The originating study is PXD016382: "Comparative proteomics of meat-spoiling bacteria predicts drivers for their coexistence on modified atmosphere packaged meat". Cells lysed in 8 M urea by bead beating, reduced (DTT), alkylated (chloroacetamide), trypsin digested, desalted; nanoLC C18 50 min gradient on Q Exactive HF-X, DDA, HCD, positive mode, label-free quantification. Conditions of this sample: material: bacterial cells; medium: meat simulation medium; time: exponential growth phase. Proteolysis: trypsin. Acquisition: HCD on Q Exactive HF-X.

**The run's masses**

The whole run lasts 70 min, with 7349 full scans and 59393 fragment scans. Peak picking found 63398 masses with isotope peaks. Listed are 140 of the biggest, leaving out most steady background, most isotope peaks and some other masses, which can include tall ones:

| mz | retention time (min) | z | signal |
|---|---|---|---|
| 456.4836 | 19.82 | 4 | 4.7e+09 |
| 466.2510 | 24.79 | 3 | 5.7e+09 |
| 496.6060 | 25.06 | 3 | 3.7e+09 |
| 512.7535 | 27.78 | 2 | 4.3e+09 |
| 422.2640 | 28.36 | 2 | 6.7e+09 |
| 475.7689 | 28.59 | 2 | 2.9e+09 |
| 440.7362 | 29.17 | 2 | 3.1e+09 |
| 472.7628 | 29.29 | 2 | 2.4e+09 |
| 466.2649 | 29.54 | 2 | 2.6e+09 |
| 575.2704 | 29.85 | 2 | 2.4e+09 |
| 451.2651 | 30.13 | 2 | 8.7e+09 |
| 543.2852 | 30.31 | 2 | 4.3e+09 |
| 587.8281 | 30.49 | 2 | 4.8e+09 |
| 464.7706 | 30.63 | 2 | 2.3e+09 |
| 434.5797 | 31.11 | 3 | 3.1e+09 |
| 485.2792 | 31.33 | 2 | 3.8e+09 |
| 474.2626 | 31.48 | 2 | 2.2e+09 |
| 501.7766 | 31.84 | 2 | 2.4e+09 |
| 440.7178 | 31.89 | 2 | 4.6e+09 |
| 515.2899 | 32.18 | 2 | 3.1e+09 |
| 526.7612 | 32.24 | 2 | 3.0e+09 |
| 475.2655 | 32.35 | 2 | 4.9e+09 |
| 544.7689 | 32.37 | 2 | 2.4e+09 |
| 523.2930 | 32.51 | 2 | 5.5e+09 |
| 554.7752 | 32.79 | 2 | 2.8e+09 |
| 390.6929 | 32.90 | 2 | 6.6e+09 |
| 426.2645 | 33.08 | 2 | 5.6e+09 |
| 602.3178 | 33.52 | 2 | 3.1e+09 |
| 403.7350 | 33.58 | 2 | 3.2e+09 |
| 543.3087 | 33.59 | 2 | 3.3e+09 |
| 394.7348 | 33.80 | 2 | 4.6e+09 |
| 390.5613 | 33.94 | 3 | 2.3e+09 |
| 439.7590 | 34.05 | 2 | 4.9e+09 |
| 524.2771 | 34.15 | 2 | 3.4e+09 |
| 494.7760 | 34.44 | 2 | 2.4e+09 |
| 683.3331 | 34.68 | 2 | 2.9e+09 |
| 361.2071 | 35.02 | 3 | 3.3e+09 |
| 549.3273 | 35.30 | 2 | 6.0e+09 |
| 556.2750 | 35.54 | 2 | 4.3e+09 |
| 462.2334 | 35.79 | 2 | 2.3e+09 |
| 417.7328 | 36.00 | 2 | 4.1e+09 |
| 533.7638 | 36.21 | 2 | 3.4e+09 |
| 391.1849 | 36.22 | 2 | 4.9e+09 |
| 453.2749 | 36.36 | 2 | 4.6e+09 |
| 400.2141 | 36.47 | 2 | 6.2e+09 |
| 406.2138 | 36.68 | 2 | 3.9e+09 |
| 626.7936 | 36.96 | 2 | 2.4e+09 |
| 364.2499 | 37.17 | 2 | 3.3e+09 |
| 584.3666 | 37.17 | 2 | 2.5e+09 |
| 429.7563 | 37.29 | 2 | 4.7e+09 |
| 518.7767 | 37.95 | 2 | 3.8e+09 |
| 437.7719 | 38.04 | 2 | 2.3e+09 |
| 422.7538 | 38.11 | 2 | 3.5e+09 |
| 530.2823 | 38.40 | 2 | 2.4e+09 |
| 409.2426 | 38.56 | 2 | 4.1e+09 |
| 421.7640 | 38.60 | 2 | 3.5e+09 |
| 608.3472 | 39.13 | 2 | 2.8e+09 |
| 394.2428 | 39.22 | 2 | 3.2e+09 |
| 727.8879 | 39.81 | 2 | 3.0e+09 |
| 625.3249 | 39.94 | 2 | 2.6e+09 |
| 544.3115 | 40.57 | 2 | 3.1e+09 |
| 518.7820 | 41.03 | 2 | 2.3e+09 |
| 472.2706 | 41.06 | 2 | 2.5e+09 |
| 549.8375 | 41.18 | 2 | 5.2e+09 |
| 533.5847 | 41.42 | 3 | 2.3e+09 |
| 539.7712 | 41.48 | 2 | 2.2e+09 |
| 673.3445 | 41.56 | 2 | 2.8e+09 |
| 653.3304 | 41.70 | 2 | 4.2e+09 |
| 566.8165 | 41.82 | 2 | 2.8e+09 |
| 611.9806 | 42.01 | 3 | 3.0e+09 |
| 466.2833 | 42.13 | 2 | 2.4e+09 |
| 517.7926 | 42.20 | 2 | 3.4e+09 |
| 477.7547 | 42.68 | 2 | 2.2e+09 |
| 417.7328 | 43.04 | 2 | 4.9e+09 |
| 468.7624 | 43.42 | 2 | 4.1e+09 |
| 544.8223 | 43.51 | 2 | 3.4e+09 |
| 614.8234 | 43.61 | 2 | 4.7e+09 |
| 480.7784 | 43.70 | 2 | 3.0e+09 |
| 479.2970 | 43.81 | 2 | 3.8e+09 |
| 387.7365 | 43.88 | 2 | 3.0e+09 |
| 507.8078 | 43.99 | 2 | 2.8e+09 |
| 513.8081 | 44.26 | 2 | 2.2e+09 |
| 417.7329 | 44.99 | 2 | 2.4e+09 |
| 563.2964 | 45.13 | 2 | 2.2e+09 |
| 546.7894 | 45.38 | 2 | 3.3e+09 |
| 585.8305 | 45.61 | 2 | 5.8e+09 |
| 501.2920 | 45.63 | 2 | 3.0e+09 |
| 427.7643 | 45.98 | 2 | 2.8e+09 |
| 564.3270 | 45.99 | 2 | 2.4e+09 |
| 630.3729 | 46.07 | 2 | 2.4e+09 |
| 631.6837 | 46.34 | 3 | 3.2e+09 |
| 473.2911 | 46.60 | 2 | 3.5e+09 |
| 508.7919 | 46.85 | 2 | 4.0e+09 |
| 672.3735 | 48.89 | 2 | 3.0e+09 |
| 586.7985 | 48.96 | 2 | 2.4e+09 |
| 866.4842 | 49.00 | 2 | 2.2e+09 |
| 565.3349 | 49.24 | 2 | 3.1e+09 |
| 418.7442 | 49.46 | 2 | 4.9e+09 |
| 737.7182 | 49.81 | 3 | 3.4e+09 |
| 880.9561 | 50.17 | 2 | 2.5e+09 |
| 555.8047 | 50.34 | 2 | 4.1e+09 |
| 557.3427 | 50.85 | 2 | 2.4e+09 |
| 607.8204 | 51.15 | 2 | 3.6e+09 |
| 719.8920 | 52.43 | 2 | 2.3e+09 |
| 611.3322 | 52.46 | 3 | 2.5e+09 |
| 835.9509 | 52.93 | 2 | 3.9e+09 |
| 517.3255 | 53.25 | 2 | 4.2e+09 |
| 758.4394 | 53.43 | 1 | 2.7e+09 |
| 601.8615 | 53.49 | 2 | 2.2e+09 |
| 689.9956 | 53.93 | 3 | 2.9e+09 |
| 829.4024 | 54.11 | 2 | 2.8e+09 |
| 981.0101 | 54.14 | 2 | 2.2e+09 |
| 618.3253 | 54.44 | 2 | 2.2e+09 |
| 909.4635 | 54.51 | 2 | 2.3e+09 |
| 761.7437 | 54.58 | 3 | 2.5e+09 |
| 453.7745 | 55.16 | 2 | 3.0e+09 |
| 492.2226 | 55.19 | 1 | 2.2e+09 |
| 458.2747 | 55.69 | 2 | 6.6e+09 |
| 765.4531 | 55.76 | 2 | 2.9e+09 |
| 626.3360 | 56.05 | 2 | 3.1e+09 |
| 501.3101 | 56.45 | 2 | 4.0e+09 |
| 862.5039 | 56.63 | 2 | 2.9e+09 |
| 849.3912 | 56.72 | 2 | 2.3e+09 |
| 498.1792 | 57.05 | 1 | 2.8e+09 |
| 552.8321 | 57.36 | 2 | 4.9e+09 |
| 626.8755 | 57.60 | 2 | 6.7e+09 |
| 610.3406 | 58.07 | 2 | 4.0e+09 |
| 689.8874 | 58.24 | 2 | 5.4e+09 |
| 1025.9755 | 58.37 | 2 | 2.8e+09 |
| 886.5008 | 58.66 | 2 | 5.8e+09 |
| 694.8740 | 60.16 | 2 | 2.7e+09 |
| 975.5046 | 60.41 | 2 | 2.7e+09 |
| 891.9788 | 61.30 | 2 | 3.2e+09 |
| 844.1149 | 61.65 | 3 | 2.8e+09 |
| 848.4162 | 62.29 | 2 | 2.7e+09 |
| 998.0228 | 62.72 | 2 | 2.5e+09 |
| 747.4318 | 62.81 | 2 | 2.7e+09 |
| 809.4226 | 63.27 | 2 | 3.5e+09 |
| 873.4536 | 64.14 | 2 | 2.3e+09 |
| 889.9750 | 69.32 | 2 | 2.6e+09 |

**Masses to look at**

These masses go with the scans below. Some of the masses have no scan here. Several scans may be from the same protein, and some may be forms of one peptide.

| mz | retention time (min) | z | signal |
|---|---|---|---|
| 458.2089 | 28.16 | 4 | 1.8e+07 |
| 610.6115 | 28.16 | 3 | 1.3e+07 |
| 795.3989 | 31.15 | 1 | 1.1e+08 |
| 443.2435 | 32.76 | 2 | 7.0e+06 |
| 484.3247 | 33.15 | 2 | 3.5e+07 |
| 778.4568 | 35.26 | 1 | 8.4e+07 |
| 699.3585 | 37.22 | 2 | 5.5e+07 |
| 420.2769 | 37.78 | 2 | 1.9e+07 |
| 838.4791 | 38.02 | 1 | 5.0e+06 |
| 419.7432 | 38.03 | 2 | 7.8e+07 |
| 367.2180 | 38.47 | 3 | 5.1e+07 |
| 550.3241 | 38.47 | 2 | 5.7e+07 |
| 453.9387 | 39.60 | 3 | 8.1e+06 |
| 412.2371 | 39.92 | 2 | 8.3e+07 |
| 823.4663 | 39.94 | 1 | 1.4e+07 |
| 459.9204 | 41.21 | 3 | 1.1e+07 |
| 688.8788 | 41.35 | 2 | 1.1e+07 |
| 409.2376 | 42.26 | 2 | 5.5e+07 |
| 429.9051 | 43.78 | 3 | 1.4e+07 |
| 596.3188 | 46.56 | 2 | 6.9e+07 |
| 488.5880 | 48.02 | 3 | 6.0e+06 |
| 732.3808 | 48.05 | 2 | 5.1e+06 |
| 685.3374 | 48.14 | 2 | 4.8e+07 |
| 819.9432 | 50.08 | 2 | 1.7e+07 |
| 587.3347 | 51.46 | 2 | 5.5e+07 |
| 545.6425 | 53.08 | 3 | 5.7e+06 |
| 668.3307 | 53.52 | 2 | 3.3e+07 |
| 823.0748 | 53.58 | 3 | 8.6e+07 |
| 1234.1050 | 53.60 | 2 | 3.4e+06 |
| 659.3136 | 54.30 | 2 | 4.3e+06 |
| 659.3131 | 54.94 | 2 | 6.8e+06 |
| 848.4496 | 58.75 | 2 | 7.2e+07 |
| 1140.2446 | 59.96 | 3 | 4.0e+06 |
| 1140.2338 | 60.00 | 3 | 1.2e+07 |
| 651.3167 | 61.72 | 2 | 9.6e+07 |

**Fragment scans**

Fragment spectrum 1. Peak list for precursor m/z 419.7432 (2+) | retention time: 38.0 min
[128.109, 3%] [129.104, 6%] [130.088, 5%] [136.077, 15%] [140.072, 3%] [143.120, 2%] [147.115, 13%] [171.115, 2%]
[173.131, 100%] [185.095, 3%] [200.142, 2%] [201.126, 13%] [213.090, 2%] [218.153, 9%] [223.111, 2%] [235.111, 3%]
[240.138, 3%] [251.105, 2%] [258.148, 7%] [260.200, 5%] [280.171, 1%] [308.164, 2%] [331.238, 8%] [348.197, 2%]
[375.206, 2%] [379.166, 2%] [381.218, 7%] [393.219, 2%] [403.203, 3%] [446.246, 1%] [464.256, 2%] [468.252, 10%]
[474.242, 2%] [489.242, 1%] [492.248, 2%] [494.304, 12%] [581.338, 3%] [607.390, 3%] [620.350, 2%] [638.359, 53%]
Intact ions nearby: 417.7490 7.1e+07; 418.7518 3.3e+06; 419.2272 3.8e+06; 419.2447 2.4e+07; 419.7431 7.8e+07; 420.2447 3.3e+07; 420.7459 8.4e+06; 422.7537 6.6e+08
Identified fragments: 147.115 [y1] | 218.153 [y2] | 381.218 [y3] | 468.252 [y4] | 581.338 [y5] | 638.359 [y6] | 201.126 [b2] | 258.148 [b3] | 129.104 [y1-18] | 130.088 [y1-17] | 200.142 [y2-18] | 620.350 [y6-18] | 240.138 [b3-18] | 173.131 [a2] | 143.120 [int(LG-28)] | 171.115 [int(LG)] | 223.111 [int(SY-28)] | 235.111 [int(YA)] | 251.105 [int(SY)] | 136.077 [imm. Y]
Proposed sequence: SLGLSYAK
Chance of being right: 0.99

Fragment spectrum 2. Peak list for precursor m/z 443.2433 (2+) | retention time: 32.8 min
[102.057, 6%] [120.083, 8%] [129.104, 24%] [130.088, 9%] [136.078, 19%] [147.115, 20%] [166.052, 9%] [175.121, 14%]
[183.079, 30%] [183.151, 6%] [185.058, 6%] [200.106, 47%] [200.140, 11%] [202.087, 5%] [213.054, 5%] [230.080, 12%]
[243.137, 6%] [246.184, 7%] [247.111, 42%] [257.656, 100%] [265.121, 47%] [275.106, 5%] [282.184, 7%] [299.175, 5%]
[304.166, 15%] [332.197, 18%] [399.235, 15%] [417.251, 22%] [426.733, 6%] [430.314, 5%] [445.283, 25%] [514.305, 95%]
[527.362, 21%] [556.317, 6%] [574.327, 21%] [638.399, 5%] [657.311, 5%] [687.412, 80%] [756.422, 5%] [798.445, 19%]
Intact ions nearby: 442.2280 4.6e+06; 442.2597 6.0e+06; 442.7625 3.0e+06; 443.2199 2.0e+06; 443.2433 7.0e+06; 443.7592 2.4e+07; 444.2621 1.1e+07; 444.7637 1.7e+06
Identified fragments: 147.115 [y1] | 246.184 [y2] | 527.362 [y5] | 230.080 [b2] | 130.088 [y1-17] | 638.399 [y6-18] | 213.054 [b2-17]
Proposed sequence: DNEPALVK
Chance of being right: 0.90

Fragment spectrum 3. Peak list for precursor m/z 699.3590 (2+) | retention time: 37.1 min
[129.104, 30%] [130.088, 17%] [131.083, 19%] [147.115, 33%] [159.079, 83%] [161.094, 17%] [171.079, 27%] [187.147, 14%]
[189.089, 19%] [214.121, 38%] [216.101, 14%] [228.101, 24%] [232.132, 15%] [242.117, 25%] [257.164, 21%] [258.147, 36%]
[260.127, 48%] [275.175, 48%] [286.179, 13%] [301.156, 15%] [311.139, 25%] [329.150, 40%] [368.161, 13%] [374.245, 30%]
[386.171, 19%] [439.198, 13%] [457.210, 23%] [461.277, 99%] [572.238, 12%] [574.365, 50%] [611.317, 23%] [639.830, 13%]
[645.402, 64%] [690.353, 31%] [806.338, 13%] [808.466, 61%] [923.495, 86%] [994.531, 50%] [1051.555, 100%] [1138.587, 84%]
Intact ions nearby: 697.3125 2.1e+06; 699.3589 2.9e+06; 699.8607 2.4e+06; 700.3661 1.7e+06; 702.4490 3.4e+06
Identified fragments: 147.115 [y1] | 275.175 [y2] | 374.245 [y3] | 461.277 [y4] | 574.365 [y5] | 645.402 [y6] | 808.466 [y7] | 923.495 [y8] | 994.531 [y9] | 1051.555 [y10] | 1138.587 [y11] | 159.079 [b2] | 260.127 [b3] | 129.104 [y1-18] | 130.088 [y1-17] | 257.164 [y2-18] | 258.147 [y2-17] | 611.317 [y12-18(2+)] | 639.830 [y13-18(2+)] | 242.117 [b3-18] | 329.150 [b4-18] | 386.171 [b5-18] | 457.210 [b6-18] | 572.238 [b7-18] | 806.338 [b9-18] | 131.083 [a2] | 232.132 [a3] | 690.353 [parent-18(2+)] | 161.094 [int(TS-28)] | 171.079 [int(TS-18)] | 189.089 [int(TS)] | 216.101 [int(SGA)]
Proposed sequence: TGTSGADYALSVQK
Chance of being right: 0.99

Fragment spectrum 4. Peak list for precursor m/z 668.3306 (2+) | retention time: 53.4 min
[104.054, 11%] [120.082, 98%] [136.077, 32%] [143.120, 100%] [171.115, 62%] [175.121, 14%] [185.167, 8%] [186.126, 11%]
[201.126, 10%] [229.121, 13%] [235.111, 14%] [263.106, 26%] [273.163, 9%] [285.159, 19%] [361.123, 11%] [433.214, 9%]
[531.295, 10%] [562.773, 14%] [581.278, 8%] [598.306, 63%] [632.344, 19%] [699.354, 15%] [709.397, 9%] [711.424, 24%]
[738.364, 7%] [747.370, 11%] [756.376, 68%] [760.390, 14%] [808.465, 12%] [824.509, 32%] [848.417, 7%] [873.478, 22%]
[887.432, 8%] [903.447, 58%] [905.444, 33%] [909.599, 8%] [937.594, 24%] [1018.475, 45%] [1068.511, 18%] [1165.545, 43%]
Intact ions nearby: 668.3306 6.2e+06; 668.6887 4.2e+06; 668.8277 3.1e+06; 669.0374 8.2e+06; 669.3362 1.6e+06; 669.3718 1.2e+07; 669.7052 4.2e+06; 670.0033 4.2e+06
Identified fragments: 175.121 [y1] | 598.306 [y4] | 699.354 [y5] | 756.376 [y6] | 903.447 [y7] | 1018.475 [y8] | 1165.545 [y9] | 171.115 [b2] | 433.214 [b4] | 581.278 [y4-17] | 738.364 [y6-18] | 143.120 [a2] | 235.111 [int(FD-28)] | 263.106 [int(FD)] | 120.082 [imm. F] | 136.077 [imm. Y]
Proposed sequence: AVFDFGTPYYR
Chance of being right: 0.99
Looks chimeric with: SGRPISILLYGTDTGELGR, 3+, precursor 669.04. Ions: 531.295 [y5] | 632.344 [y6] | 711.424 [b7] | 747.370 [y7] | 824.509 [b8] | 848.417 [y8] | 905.444 [y9] | 937.594 [b9] | 1068.511 [y10]

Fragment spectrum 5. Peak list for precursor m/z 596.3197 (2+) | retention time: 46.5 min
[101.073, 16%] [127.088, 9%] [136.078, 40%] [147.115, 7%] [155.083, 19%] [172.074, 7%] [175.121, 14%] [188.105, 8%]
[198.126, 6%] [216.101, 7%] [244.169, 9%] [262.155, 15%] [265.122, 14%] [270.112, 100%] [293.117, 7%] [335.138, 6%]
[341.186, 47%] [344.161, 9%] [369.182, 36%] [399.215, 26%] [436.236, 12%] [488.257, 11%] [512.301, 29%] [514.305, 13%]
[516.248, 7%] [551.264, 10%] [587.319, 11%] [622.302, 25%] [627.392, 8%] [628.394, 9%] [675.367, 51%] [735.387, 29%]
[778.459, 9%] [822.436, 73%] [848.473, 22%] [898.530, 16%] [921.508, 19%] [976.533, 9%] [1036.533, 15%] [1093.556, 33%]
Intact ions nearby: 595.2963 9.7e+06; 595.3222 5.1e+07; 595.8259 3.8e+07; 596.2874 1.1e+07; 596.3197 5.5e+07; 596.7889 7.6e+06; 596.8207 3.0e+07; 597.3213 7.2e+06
Identified fragments: 175.121 [y1] | 436.236 [y3] | 551.264 [y4] | 622.302 [y5] | 735.387 [y6] | 848.473 [y7] | 976.533 [y8] | 216.101 [b2] | 344.161 [b3] | 188.105 [a2] | 101.073 [imm. Q]
Proposed sequence: NTQLLADFNR
Chance of being right: 0.99

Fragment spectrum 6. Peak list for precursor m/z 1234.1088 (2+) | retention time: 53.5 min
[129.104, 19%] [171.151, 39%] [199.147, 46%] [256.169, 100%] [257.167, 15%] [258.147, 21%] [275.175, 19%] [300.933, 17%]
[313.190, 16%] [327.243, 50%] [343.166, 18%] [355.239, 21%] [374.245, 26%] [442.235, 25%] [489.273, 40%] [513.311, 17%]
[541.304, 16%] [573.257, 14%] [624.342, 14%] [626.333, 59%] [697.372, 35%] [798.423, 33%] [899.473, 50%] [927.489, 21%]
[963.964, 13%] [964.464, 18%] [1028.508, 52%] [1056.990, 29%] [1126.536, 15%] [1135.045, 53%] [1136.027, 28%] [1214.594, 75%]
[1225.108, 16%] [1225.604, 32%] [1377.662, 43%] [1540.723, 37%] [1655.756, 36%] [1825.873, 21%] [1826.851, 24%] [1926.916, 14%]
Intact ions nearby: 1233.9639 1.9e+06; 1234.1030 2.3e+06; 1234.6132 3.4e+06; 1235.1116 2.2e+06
Identified fragments: 275.175 [y2] | 374.245 [y3] | 489.273 [y4] | 626.333 [y5] | 697.372 [y6] | 798.423 [y7] | 899.473 [y8] | 1028.508 [y9] | 1214.594 [y10] | 1377.662 [y11] | 1540.723 [y12] | 1655.756 [y13] | 1825.873 [y15] | 1926.916 [y16] | 963.964 [y16(2+)] | 1056.990 [y18(2+)] | 1135.045 [y20(2+)] | 199.147 [b2] | 256.169 [b3] | 355.239 [b4] | 541.304 [b6] | 927.489 [b10] | 129.104 [y1-18] | 258.147 [y2-17] | 624.342 [b7-18] | 171.151 [a2] | 327.243 [a4] | 513.311 [a6] | 1225.108 [parent-18(2+)] | 1225.604 [parent-17(2+)] | 313.190 [int(VGVG)] | 343.166 [int(DVQ)] | 964.464 [y16(2+) iso1]
Proposed sequence: VVGVGETGLDYYWETTAHDVQK
Chance of being right: 0.99

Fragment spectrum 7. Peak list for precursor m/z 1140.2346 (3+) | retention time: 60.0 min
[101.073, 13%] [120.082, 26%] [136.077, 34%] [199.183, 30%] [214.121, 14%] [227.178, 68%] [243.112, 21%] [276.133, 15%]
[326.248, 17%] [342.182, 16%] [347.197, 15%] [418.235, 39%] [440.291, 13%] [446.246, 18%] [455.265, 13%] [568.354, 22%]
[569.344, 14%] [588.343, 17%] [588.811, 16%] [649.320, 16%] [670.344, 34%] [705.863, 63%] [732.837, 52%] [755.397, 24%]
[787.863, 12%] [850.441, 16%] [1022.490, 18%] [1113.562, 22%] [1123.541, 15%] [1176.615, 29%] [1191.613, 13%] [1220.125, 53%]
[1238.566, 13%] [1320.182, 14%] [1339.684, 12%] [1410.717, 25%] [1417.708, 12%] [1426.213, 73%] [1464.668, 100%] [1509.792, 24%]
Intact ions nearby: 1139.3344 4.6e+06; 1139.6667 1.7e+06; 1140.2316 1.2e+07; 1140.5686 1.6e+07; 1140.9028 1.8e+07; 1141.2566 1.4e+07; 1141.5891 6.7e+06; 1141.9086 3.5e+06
Identified fragments: 347.197 [y3] | 418.235 [y4] | 588.343 [y6] | 850.441 [y8] | 1022.490 [y10] | 1123.541 [y11] | 1238.566 [y12] | 1464.668 [y14] | 732.837 [y14(2+)] | 1176.615 [b11] | 588.811 [b11(2+)] | 1339.684 [b12] | 670.344 [b12(2+)] | 1410.717 [b13] | 705.863 [b13(2+)] | 1509.792 [b14] | 755.397 [b14(2+)] | 787.863 [y15-18(2+)] | 446.246 [int(LGFQ)] | 101.073 [imm. Q] | 120.082 [imm. F] | 136.077 [imm. Y]
Proposed sequence: ALEIAQAHDNIYAVLGFQPEDTGDFDAVAAEK
Chance of being right: 0.90

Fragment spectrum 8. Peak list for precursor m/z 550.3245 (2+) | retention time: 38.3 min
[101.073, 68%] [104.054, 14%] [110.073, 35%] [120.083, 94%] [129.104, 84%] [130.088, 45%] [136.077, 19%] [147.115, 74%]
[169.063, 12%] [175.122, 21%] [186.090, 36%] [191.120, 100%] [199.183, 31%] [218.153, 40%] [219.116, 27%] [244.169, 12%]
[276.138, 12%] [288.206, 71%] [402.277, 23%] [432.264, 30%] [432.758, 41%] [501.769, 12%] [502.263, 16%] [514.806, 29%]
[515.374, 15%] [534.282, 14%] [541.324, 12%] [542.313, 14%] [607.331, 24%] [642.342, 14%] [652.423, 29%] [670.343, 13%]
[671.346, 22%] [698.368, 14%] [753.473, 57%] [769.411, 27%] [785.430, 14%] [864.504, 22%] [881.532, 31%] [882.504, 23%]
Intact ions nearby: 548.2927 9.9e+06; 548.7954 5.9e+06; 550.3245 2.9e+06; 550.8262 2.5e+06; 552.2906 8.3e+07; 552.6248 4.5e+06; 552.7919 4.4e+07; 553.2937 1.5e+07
Identified fragments: 147.115 [y1] | 218.153 [y2] | 402.277 [y4] | 652.423 [y6] | 753.473 [y7] | 881.532 [y8] | 514.806 [y9(2+)] | 219.116 [b2] | 698.368 [b6] | 769.411 [b7] | 129.104 [y1-18] | 130.088 [y1-17] | 864.504 [y8-17] | 432.264 [y8-18(2+)] | 432.758 [y8-17(2+)] | 191.120 [a2] | 541.324 [parent-18(2+)] | 276.138 [int(FQ)] | 101.073 [imm. Q] | 110.073 [imm. H] | 120.083 [imm. F]
Proposed sequence: AFQTHLALAK
Chance of being right: 0.99

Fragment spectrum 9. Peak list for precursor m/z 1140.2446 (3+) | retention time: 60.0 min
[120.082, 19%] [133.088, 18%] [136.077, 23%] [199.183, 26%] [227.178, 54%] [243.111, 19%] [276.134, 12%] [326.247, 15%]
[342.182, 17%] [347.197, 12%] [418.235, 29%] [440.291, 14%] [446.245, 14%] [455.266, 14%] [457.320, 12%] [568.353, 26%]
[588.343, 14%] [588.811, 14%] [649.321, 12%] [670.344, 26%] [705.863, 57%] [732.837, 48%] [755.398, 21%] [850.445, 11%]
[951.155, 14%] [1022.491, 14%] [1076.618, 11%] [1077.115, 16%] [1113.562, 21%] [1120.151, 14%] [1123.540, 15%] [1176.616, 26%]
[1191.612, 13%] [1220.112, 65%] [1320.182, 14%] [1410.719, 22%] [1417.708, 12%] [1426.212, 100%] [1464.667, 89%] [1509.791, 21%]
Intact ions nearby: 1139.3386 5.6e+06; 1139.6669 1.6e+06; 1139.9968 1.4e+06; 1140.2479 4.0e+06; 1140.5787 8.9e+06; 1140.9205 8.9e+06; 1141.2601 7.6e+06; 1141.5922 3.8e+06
The same precursor as scan 7 and at about the same time. Shared peaks include scan 7's y3, y4, y6, y8, y10, y11, y14 and y14(2+).
Identified fragments: 347.197 [y3] | 418.235 [y4] | 588.343 [y6] | 850.445 [y8] | 1022.491 [y10] | 1123.540 [y11] | 1464.667 [y14] | 732.837 [y14(2+)] | 1176.616 [b11] | 588.811 [b11(2+)] | 670.344 [b12(2+)] | 1410.719 [b13] | 705.863 [b13(2+)] | 1509.791 [b14] | 755.398 [b14(2+)] | 446.245 [int(LGFQ)] | 120.082 [imm. F] | 136.077 [imm. Y]
Proposed sequence: ALEIAQAHDNIYAVLGFQPEDTGDFDAVAAEK
Chance of being right: 0.90

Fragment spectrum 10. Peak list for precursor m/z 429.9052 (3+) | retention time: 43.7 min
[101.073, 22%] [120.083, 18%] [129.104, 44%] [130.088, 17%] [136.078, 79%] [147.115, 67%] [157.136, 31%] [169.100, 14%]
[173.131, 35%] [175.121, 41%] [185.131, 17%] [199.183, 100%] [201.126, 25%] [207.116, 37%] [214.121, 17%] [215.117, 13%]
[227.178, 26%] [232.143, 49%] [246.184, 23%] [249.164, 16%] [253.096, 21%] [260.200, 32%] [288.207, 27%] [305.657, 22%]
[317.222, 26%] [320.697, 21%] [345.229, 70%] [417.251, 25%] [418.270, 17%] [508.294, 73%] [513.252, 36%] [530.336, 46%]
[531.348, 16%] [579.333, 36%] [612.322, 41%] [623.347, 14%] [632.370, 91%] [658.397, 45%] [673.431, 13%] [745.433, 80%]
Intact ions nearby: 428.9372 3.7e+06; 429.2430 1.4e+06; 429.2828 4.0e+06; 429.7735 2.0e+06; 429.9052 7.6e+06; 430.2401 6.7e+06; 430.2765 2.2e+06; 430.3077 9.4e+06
Identified fragments: 175.121 [y1] | 232.143 [y2] | 345.229 [y3] | 508.294 [y4] | 579.333 [y5] | 513.252 [b4] | 612.322 [b5] | 215.117 [y2-17] | 120.083 [imm. F] | 136.078 [imm. Y]
Proposed sequence: LFHDVPAYIGR
Chance of being right: 0.99

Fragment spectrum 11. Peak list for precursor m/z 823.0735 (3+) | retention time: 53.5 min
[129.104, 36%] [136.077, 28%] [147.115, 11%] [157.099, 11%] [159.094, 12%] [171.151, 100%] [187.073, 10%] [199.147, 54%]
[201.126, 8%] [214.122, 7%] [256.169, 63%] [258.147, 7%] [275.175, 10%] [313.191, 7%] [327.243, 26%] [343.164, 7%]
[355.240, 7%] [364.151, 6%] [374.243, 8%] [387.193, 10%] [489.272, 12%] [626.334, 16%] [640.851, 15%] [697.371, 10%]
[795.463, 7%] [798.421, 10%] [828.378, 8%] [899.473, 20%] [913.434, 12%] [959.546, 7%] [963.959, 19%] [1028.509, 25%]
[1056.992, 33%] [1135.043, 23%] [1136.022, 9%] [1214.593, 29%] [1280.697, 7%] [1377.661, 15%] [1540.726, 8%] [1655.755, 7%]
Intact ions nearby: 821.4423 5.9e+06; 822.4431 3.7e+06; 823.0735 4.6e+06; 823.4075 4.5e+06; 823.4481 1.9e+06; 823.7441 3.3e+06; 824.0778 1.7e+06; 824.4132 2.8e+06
Same neutral mass as scan 6, in a different charge state and at about the same time. Recurring here: that scan's y9, y10, y11, y12, y13, y16(2+), y18(2+) and y20(2+).
Identified fragments: 147.115 [y1] | 275.175 [y2] | 374.243 [y3] | 489.272 [y4] | 626.334 [y5] | 697.371 [y6] | 798.421 [y7] | 899.473 [y8] | 1028.509 [y9] | 1214.593 [y10] | 1377.661 [y11] | 1540.726 [y12] | 1655.755 [y13] | 828.378 [y13(2+)] | 913.434 [y15(2+)] | 963.959 [y16(2+)] | 1056.992 [y18(2+)] | 1135.043 [y20(2+)] | 199.147 [b2] | 256.169 [b3] | 355.240 [b4] | 129.104 [y1-18] | 258.147 [y2-17] | 171.151 [a2] | 327.243 [a4] | 157.099 [int(VG)] | 187.073 [int(GE)] | 214.122 [int(GVG)] | 313.191 [int(VGVG)] | 343.164 [int(DVQ)] | 387.193 [int(VGET)] | 136.077 [imm. Y] | 159.094 [imm. W]
Proposed sequence: VVGVGETGLDYYWETTAHDVQK
Chance of being right: 0.99

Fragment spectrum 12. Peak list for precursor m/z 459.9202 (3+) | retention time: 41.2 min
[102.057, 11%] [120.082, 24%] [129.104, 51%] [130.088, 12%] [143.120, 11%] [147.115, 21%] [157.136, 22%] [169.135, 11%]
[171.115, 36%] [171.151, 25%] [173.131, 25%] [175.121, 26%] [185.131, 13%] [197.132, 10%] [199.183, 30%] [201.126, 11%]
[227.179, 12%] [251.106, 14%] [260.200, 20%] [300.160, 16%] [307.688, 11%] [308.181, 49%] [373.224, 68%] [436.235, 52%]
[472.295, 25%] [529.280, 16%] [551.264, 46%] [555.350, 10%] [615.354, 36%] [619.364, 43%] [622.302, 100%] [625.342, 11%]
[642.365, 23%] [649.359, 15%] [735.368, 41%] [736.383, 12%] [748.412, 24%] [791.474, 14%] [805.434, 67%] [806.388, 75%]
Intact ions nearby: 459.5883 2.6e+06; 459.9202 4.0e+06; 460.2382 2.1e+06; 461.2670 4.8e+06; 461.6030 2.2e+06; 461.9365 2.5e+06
Identified fragments: 175.121 [y1] | 436.235 [y3] | 551.264 [y4] | 622.302 [y5] | 529.280 [b5] | 642.365 [b6] | 625.342 [b6-17] | 300.160 [int(LAD)] | 120.082 [imm. F]
Proposed sequence: GKNTQLLADFNR with an M+1 precursor
Chance of being right: 0.99

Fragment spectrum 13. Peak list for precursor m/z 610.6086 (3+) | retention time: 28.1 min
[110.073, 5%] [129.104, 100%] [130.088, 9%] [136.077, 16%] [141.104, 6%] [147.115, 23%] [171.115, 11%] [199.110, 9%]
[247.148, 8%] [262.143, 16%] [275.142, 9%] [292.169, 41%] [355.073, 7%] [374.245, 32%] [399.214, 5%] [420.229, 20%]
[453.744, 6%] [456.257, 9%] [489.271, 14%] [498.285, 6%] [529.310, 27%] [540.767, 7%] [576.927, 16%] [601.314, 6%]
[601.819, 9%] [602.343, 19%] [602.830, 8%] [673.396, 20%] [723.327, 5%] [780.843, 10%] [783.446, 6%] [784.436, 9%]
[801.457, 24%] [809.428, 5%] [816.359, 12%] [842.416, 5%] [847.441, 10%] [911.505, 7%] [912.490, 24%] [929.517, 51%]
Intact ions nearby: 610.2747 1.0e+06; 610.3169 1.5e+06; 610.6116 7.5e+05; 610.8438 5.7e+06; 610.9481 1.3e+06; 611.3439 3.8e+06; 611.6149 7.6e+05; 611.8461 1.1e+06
Identified fragments: 147.115 [y1] | 262.143 [y2] | 842.416 [y7] | 540.767 [y9(2+)] | 723.327 [y12(2+)] | 780.843 [y13(2+)] | 816.359 [y14(2+)] | 576.927 [y15(3+)] | 199.110 [b2] | 129.104 [y1-18] | 130.088 [y1-17] | 171.115 [a2] | 110.073 [imm. H] | 136.077 [imm. Y]
Proposed sequence: TPADSYDTHTHLNDDK
Chance of being right: 0.90

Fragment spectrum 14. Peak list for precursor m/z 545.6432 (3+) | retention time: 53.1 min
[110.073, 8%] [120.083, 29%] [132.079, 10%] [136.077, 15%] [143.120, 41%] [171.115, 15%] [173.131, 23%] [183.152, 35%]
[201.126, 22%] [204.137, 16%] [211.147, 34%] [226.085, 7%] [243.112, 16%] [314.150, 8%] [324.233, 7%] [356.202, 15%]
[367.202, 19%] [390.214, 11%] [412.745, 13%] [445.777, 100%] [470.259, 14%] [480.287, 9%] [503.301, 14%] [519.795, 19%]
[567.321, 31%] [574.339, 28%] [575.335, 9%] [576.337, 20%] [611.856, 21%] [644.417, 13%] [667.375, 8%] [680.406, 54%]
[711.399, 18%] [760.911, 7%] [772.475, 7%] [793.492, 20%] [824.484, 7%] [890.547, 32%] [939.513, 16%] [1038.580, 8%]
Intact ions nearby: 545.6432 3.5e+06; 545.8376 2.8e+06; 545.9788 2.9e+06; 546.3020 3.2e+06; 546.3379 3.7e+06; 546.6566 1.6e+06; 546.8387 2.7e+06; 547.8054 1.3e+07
Identified fragments: none made
Proposed sequence: unidentified

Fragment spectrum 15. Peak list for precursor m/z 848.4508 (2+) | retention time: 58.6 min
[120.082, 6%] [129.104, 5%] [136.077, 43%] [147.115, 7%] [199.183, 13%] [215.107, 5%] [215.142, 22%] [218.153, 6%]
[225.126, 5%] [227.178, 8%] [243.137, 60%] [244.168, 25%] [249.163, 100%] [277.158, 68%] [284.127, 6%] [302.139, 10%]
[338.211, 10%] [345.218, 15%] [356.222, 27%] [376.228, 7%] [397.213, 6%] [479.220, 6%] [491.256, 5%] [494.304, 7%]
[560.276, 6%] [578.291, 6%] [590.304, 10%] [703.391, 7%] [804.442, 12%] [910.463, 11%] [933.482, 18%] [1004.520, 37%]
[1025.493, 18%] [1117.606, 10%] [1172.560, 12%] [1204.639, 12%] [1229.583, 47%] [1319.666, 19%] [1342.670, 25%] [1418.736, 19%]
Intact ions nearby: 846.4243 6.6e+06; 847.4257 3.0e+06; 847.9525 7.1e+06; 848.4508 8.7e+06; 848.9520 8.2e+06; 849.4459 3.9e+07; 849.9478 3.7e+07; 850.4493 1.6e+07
Identified fragments: 147.115 [y1] | 244.168 [y2] | 345.218 [y3] | 590.304 [y5] | 703.391 [y6] | 804.442 [y7] | 933.482 [y8] | 1004.520 [y9] | 1117.606 [y10] | 1204.639 [y11] | 1319.666 [y12] | 1418.736 [y13] | 277.158 [b2] | 376.228 [b3] | 491.256 [b4] | 578.291 [b5] | 129.104 [y1-18] | 560.276 [b5-18] | 249.163 [a2] | 215.107 [int(VD)] | 215.142 [int(TL)] | 284.127 [int(VDS-18)] | 302.139 [int(VDS)] | 136.077 [imm. Y]
Proposed sequence: YIVDSLAETLNMTPK with an M+1 precursor
Chance of being right: 0.99

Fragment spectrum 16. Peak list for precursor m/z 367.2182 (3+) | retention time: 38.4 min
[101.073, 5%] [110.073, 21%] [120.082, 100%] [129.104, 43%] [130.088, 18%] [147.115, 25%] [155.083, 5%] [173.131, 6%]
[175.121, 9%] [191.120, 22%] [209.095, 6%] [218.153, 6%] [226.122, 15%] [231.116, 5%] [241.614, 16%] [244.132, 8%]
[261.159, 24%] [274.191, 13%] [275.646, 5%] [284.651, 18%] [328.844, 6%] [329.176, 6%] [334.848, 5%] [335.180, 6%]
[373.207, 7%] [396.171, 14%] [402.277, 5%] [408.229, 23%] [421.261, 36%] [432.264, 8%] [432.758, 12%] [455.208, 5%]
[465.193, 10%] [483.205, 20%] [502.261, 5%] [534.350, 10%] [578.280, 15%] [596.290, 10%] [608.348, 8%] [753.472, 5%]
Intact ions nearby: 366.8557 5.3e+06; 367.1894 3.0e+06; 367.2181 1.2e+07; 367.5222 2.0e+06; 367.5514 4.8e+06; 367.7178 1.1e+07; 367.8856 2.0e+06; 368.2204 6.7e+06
Same neutral mass as scan 8, at another charge and at about the same time. Shared peaks include that scan's y1, y2, y4 and y7.
Identified fragments: 147.115 [y1] | 218.153 [y2] | 402.277 [y4] | 753.472 [y7] | 129.104 [y1-18] | 130.088 [y1-17] | 432.264 [y8-18(2+)] | 432.758 [y8-17(2+)] | 191.120 [a2] | 110.073 [imm. H] | 120.082 [imm. F]
Proposed sequence: AFQTHLALAK
Chance of being right: 0.90

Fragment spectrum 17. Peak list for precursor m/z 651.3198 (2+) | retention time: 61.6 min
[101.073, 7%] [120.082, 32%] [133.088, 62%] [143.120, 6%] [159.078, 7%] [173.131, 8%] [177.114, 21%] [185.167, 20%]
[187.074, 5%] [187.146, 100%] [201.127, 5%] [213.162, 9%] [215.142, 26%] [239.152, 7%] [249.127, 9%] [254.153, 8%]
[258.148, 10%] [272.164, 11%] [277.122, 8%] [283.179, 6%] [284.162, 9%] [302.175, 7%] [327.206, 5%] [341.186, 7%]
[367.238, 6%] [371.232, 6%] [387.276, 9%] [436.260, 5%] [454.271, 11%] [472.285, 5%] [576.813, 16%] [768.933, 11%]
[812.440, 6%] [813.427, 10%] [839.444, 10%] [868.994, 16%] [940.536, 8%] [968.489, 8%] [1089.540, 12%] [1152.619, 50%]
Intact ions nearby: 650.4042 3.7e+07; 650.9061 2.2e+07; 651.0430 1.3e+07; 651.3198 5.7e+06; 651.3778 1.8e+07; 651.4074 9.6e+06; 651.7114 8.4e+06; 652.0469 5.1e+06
Identified fragments: 839.444 [y7] | 968.489 [y8] | 187.074 [b2] | 159.078 [a2] | 120.082 [imm. F]
Proposed sequence: DAFEDVYAMLK
Chance of being right: 0.90

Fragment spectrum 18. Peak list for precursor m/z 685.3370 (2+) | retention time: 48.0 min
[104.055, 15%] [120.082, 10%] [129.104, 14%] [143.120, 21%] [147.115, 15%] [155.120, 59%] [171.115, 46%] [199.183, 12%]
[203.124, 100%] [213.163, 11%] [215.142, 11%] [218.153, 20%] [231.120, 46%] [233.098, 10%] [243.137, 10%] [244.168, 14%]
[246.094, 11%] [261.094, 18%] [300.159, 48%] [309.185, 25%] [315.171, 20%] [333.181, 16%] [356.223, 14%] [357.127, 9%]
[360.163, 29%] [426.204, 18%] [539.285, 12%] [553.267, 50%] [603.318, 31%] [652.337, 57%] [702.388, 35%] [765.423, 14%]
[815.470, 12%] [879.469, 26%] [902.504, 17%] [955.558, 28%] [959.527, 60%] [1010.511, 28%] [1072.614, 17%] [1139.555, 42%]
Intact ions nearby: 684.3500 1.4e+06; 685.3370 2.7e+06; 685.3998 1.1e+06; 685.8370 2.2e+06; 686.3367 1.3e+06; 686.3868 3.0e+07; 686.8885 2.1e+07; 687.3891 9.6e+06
Identified fragments: 147.115 [y1] | 218.153 [y2] | 333.181 [y3] | 553.267 [y5] | 652.337 [y6] | 765.423 [y7] | 879.469 [y8] | 1010.511 [y9] | 1139.555 [y10] | 231.120 [b2] | 360.163 [b3] | 129.104 [y1-18] | 315.171 [y3-18] | 203.124 [a2] | 213.163 [int(IV)] | 233.098 [int(ME-28)] | 246.094 [int(MN)] | 261.094 [int(ME)] | 104.055 [imm. M]
Proposed sequence: VMEMNIVGYDAK
Chance of being right: 0.99

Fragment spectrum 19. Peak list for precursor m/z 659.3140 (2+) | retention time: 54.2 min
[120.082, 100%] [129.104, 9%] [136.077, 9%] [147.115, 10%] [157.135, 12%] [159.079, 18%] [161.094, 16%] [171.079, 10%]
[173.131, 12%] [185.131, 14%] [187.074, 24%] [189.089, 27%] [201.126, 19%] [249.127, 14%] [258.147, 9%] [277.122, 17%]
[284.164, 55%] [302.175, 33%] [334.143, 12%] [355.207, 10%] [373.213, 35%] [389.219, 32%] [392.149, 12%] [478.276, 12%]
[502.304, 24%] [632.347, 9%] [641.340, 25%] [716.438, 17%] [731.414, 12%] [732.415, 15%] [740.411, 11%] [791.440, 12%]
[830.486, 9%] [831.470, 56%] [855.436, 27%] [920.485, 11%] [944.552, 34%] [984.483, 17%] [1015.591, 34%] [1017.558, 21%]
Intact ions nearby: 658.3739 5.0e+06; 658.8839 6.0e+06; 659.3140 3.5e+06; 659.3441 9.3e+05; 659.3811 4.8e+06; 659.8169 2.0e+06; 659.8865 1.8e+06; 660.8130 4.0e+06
Compared with scan 17, this peptide measures about 15.99 Da heavier. Shared peaks include scan 17's b2. Shifted by that mass: scan 17's y7 to 855.436, y8 to 984.483.
Identified fragments: 147.115 [y1] | 478.276 [y4] | 641.340 [y5] | 740.411 [y6] | 855.436 [y7] | 984.483 [y8] | 187.074 [b2] | 334.143 [b3] | 129.104 [y1-18] | 791.440 [y7-64] | 920.485 [y8-64] | 159.079 [a2] | 392.149 [int(FED)] | 120.082 [imm. F] | 136.077 [imm. Y]
Proposed sequence: DAFEDVYAM(ox)LK
Chance of being right: 0.99
Looks chimeric with: TSLAIDTILNQK, 2+, precursor 658.88. Ions: 189.089 [b2] | 302.175 [b3] | 373.213 [b4] | 389.219 [y3] | 502.304 [y4] | 716.438 [y6] | 831.470 [y7] | 944.552 [y8] | 1015.591 [y9]

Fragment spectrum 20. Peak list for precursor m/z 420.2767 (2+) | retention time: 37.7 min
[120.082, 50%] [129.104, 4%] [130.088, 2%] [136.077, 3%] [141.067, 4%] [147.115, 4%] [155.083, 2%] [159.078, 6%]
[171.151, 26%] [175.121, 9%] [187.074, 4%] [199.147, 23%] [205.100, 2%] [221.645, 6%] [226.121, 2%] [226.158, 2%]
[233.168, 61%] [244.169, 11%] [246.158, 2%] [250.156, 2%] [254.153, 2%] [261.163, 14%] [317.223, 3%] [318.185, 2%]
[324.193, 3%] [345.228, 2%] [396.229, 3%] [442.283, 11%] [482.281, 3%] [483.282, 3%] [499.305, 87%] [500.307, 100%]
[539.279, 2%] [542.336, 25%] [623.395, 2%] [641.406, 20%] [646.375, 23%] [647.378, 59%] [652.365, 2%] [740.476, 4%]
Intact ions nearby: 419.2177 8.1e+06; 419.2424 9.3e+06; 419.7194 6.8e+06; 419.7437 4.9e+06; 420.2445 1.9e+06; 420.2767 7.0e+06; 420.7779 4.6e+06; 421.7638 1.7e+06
Identified fragments: 147.115 [y1] | 317.223 [y3] | 542.336 [y5] | 641.406 [y6] | 740.476 [y7] | 199.147 [b2] | 129.104 [y1-18] | 130.088 [y1-17] | 171.151 [a2]
Proposed sequence: VVVPQGLK
Chance of being right: 0.99

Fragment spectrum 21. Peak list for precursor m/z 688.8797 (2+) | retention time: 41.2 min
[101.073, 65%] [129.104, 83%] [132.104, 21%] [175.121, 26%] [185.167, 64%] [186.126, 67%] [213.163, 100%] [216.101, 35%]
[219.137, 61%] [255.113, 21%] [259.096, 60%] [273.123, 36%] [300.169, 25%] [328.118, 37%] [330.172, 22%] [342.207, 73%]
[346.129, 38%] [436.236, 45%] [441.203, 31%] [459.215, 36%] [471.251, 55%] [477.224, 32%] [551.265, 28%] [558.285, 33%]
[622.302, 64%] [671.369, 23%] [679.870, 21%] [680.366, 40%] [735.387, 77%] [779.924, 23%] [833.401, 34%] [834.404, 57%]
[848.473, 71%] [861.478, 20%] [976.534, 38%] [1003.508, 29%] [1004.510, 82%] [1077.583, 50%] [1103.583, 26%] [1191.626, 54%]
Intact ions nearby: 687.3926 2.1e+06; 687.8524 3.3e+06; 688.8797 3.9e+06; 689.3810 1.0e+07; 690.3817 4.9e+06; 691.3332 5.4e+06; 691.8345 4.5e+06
Against scan 5, this peptide measures about 185.12 Da heavier. Recurring here: that scan's y1, y3, y4, y5, y6, y7 and y8.
Identified fragments: 175.121 [y1] | 436.236 [y3] | 551.265 [y4] | 622.302 [y5] | 735.387 [y6] | 848.473 [y7] | 976.534 [y8] | 1077.583 [y9] | 1191.626 [y10] | 186.126 [b2] | 300.169 [b3] | 679.870 [parent-18(2+)] | 680.366 [parent-17(2+)] | 101.073 [imm. Q]
Proposed sequence: GKNTQLLADFNR
Chance of being right: 0.99

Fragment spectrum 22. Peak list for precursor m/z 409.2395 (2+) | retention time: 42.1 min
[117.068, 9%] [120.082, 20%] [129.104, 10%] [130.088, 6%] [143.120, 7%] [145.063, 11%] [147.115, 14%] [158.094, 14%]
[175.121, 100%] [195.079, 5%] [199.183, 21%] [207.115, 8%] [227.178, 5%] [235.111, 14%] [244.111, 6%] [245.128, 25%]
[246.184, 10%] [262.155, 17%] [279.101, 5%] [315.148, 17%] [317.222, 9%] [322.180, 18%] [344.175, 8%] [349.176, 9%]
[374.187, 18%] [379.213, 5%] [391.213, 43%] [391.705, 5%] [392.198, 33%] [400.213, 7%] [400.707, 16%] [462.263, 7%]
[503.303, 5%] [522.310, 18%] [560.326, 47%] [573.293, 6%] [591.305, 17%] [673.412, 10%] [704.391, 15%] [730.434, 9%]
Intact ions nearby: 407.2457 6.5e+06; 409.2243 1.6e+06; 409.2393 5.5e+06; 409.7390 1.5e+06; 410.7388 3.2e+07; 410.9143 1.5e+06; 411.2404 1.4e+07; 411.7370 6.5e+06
Identified fragments: 147.115 [y1] | 246.184 [y2] | 317.222 [y3] | 503.303 [y4] | 560.326 [y5] | 673.412 [y6] | 730.434 [y7] | 145.063 [b2] | 129.104 [y1-18] | 130.088 [y1-17] | 117.068 [a2] | 315.148 [int(GWA)]
Proposed sequence: SGIGWAVK
Chance of being right: 0.90
Looks chimeric with: ILELSDK, 2+, precursor 409.24. Ions: 227.178 [b2] | 349.176 [y3] | 462.263 [y4] | 591.305 [y5] | 704.391 [y6]

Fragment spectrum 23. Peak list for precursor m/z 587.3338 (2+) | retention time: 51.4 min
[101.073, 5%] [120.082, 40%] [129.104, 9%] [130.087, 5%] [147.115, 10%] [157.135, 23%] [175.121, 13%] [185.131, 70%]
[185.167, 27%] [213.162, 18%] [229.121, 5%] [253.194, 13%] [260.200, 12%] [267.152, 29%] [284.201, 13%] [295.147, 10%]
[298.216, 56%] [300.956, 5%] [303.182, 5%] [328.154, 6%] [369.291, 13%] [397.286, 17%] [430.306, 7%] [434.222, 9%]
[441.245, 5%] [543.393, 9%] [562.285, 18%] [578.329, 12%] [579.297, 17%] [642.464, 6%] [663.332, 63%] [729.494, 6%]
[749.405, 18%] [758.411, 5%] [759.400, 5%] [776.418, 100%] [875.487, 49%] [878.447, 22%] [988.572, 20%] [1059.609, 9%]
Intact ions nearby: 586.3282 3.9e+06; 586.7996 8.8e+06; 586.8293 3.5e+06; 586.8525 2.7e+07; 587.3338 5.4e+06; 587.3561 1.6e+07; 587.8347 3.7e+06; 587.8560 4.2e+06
Identified fragments: 147.115 [y1] | 260.200 [y2] | 430.306 [y4] | 543.393 [y5] | 642.464 [y6] | 729.494 [y7] | 129.104 [y1-18] | 130.087 [y1-17] | 101.073 [a1] | 578.329 [parent-18(2+)]
Proposed sequence: QDNSSVLGILK
Chance of being right: 0.90
Looks chimeric with: LALVLTQMQR, 2+, precursor 586.85. Ions: 175.121 [y1] | 185.131 [b2] | 298.216 [b3] | 303.182 [y2] | 397.286 [b4] | 434.222 [y3] | 562.285 [y4] | 663.332 [y5] | 776.418 [y6] | 875.487 [y7] | 988.572 [y8] | 1059.609 [y9]

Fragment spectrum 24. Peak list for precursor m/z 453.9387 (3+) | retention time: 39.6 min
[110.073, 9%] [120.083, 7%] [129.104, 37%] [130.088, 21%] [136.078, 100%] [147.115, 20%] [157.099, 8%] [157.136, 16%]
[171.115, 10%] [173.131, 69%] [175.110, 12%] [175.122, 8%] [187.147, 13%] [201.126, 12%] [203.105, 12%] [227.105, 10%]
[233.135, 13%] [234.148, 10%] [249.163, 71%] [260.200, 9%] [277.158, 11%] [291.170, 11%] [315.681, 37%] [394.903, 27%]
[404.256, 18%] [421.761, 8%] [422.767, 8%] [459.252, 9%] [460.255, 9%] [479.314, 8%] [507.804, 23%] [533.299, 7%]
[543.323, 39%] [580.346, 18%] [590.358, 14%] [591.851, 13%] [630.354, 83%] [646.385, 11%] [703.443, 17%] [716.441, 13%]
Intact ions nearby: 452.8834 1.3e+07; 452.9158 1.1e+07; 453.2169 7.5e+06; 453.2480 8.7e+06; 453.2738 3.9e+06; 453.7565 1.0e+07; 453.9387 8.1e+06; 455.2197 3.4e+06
Identified fragments: 147.115 [y1] | 260.200 [y2] | 716.441 [y7] | 422.767 [y8(2+)] | 479.314 [y9(2+)] | 580.346 [y11(2+)] | 201.126 [b2] | 129.104 [y1-18] | 130.088 [y1-17] | 173.131 [a2]
Proposed sequence: SLSDLKGQTVALK
Chance of being right: 0.99

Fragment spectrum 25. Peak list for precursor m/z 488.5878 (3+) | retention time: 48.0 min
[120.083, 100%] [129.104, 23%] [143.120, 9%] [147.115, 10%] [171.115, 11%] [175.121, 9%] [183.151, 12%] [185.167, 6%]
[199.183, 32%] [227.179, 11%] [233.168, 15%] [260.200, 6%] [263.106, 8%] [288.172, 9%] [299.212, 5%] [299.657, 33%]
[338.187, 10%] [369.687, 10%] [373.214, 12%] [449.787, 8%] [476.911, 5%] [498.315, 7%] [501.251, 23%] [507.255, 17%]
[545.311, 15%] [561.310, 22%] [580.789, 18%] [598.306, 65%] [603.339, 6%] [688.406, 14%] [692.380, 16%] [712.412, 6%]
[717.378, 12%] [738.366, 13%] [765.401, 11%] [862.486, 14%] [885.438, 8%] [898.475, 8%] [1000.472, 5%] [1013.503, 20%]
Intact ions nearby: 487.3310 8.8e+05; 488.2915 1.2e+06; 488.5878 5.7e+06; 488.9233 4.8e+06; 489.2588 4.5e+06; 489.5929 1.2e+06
Relative to scan 4, the neutral mass is about 128.09 Da heavier. The peaks in common include that scan's y1 and y4. Moved by the same mass: scan 4's b2 to 299.212 (b3 here), b4 to 561.310 (b5 here).
Identified fragments: 175.121 [y1] | 338.187 [y2] | 501.251 [y3] | 598.306 [y4] | 299.657 [y4(2+)] | 299.212 [b3] | 561.310 [b5] | 765.401 [b7] | 738.366 [y6-18] | 369.687 [y6-18(2+)] | 885.438 [y7-18] | 1000.472 [y8-18] | 143.120 [int(AV-28)] | 171.115 [int(AV)] | 263.106 [int(FD)] | 120.083 [imm. F]
Proposed sequence: KAVFDFGTPYYR
Chance of being right: 0.99

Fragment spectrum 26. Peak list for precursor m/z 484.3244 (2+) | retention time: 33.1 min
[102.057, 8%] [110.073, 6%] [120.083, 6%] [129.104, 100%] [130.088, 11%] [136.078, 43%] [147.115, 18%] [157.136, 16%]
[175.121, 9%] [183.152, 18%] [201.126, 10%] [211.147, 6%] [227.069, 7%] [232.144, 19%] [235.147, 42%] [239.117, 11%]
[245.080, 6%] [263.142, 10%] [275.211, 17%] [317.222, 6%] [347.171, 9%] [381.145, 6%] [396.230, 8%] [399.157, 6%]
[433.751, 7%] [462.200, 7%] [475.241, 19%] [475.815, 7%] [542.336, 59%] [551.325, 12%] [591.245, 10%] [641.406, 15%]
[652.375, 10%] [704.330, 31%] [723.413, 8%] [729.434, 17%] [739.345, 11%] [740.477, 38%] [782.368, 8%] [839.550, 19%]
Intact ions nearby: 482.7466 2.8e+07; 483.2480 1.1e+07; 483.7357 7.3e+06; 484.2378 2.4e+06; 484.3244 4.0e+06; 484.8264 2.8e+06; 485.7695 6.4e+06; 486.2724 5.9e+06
Compared with scan 20, the neutral mass is about 128.10 Da heavier. Shared peaks include scan 20's y1, y3, y5, y6 and y7.
Identified fragments: 147.115 [y1] | 317.222 [y3] | 542.336 [y5] | 641.406 [y6] | 740.477 [y7] | 839.550 [y8] | 129.104 [y1-18] | 130.088 [y1-17] | 211.147 [b2-17] | 475.815 [parent-17(2+)] | 396.230 [int(PQGL)]
Proposed sequence: KVVVPQGLK
Chance of being right: 0.99

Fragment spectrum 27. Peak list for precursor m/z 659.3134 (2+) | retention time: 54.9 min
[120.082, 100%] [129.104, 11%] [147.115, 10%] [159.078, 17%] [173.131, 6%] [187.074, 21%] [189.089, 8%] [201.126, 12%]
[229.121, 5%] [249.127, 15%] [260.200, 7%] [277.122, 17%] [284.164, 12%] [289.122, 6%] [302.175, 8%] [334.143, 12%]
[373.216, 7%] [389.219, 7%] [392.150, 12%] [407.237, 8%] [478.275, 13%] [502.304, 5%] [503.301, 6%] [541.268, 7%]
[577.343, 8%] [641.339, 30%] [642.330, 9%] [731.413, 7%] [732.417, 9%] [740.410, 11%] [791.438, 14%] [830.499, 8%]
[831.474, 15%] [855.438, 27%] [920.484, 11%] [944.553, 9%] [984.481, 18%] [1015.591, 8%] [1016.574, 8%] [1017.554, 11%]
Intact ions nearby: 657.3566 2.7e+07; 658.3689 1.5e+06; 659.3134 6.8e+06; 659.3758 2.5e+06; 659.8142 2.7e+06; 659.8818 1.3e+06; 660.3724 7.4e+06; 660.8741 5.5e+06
The same precursor as scan 19. Shared peaks include that scan's b2, b3, y1, y4, y5, y6, y7 and y8.
Identified fragments: 147.115 [y1] | 260.200 [y2] | 407.237 [y3] | 478.275 [y4] | 641.339 [y5] | 740.410 [y6] | 855.438 [y7] | 984.481 [y8] | 187.074 [b2] | 334.143 [b3] | 129.104 [y1-18] | 577.343 [y5-64] | 791.438 [y7-64] | 920.484 [y8-64] | 159.078 [a2] | 249.127 [int(FE-28)] | 277.122 [int(FE)] | 392.150 [int(FED)] | 120.082 [imm. F]
Proposed sequence: DAFEDVYAM(ox)LK
Chance of being right: 0.99
Looks chimeric with: TSLAIDTILNQK, 2+, precursor 658.88. Ions: 189.089 [b2] | 302.175 [b3] | 389.219 [y3] | 502.304 [y4] | 944.553 [y8] | 1015.591 [y9]

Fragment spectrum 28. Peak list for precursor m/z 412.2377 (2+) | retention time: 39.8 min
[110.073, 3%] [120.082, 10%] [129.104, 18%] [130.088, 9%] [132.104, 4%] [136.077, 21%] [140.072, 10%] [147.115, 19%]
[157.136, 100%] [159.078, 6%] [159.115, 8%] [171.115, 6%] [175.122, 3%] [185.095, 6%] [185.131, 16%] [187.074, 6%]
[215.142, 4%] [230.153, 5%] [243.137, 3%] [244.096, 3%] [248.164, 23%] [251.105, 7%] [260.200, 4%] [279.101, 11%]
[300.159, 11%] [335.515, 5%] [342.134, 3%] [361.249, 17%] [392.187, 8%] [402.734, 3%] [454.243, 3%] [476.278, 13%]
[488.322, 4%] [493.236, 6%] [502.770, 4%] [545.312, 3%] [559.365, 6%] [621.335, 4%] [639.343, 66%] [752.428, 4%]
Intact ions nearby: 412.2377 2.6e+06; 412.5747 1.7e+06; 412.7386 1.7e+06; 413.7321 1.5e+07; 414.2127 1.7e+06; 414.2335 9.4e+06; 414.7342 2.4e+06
Identified fragments: 147.115 [y1] | 248.164 [y2] | 361.249 [y3] | 476.278 [y4] | 639.343 [y5] | 752.428 [y6] | 185.131 [b2] | 129.104 [y1-18] | 130.088 [y1-17] | 230.153 [y2-18] | 621.335 [y5-18] | 157.136 [a2] | 215.142 [int(LT)] | 251.105 [int(YD-28)] | 279.101 [int(YD)] | 392.187 [int(IYD)] | 493.236 [int(YDLT)] | 136.077 [imm. Y]
Proposed sequence: AIYDLTK
Chance of being right: 0.99

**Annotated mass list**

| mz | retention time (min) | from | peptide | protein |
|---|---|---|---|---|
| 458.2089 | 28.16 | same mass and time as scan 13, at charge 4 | TPADSYDTHTHLNDDK | TatD family hydrolase (A0A9Q3SWU4) |
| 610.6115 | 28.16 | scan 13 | TPADSYDTHTHLNDDK | TatD family hydrolase (A0A9Q3SWU4) |
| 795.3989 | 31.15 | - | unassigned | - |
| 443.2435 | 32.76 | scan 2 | DNEPALVK | TatD family hydrolase (A0A9Q3SWU4) |
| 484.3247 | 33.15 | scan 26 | KVVVPQGLK | / Glutamine transport system permease protein GlnP (TC 3.A.1.3.2) (A0A9Q3SYM0) |
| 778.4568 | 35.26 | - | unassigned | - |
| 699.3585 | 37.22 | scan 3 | TGTSGADYALSVQK | / Glutamine transport system permease protein GlnP (TC 3.A.1.3.2) (A0A9Q3SYM0) |
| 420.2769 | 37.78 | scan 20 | VVVPQGLK | / Glutamine transport system permease protein GlnP (TC 3.A.1.3.2) (A0A9Q3SYM0) |
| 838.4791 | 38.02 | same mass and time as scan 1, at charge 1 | SLGLSYAK | / Glutamine transport system permease protein GlnP (TC 3.A.1.3.2) (A0A9Q3SYM0) |
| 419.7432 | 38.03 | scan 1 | SLGLSYAK | / Glutamine transport system permease protein GlnP (TC 3.A.1.3.2) (A0A9Q3SYM0) |
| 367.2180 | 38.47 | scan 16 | AFQTHLALAK | TatD family hydrolase (A0A9Q3SWU4) |
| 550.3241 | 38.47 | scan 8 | AFQTHLALAK | TatD family hydrolase (A0A9Q3SWU4) |
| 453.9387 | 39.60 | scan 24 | SLSDLKGQTVALK | / Glutamine transport system permease protein GlnP (TC 3.A.1.3.2) (A0A9Q3SYM0) |
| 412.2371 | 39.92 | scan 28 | AIYDLTK | TatD family hydrolase (A0A9Q3SWU4) |
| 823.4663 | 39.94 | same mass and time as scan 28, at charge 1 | AIYDLTK | TatD family hydrolase (A0A9Q3SWU4) |
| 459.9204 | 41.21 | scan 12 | GKNTQLLADFNR with an M+1 precursor | / Glutamine transport system permease protein GlnP (TC 3.A.1.3.2) (A0A9Q3SYM0) |
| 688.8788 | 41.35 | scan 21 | GKNTQLLADFNR | / Glutamine transport system permease protein GlnP (TC 3.A.1.3.2) (A0A9Q3SYM0) |
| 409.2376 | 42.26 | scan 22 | SGIGWAVK | / Glutamine transport system permease protein GlnP (TC 3.A.1.3.2) (A0A9Q3SYM0) |
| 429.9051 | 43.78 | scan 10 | LFHDVPAYIGR | TatD family hydrolase (A0A9Q3SWU4) |
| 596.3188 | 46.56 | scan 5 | NTQLLADFNR | / Glutamine transport system permease protein GlnP (TC 3.A.1.3.2) (A0A9Q3SYM0) |
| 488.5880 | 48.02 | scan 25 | KAVFDFGTPYYR | / Glutamine transport system permease protein GlnP (TC 3.A.1.3.2) (A0A9Q3SYM0) |
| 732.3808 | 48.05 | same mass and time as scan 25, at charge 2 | KAVFDFGTPYYR | / Glutamine transport system permease protein GlnP (TC 3.A.1.3.2) (A0A9Q3SYM0) |
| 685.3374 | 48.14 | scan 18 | VMEMNIVGYDAK | TatD family hydrolase (A0A9Q3SWU4) |
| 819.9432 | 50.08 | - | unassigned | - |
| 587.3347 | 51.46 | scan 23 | QDNSSVLGILK | / Glutamine transport system permease protein GlnP (TC 3.A.1.3.2) (A0A9Q3SYM0) |
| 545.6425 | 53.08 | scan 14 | unassigned | - |
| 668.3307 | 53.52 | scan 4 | AVFDFGTPYYR | / Glutamine transport system permease protein GlnP (TC 3.A.1.3.2) (A0A9Q3SYM0) |
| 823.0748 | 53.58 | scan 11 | VVGVGETGLDYYWETTAHDVQK | TatD family hydrolase (A0A9Q3SWU4) |
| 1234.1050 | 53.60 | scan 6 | VVGVGETGLDYYWETTAHDVQK | TatD family hydrolase (A0A9Q3SWU4) |
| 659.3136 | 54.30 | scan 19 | DAFEDVYAM(ox)LK | TatD family hydrolase (A0A9Q3SWU4) |
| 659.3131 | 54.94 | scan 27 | DAFEDVYAM(ox)LK | TatD family hydrolase (A0A9Q3SWU4) |
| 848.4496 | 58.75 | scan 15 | YIVDSLAETLNMTPK with an M+1 precursor | TatD family hydrolase (A0A9Q3SWU4) |
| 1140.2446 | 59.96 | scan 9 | ALEIAQAHDNIYAVLGFQPEDTGDFDAVAAEK | TatD family hydrolase (A0A9Q3SWU4) |
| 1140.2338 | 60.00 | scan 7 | ALEIAQAHDNIYAVLGFQPEDTGDFDAVAAEK | TatD family hydrolase (A0A9Q3SWU4) |
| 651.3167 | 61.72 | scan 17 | DAFEDVYAMLK | TatD family hydrolase (A0A9Q3SWU4) |

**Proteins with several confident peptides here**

- Scans 1, 3, 4, 5, 12, 20, 21, 22, 23, 24, 25 and 26: 11 peptides of / Glutamine transport system permease protein GlnP (TC 3.A.1.3.2) (C122C_0941, A0A9Q3SYM0). These scans cover residues 105-124, 131-157, 222-233, 264-274, 390-397 and 401-409 of its 482 residues.
- Scans 2, 6, 7, 8, 9, 10, 11, 13, 15, 16, 17, 18, 19, 27 and 28: 10 peptides of TatD family hydrolase (KIJ12_01295, A0A9Q3SWU4). These scans cover residues 2-35, 41-52, 57-88, 98-119, 121-130, 142-152 and 225-247 of its 265 residues.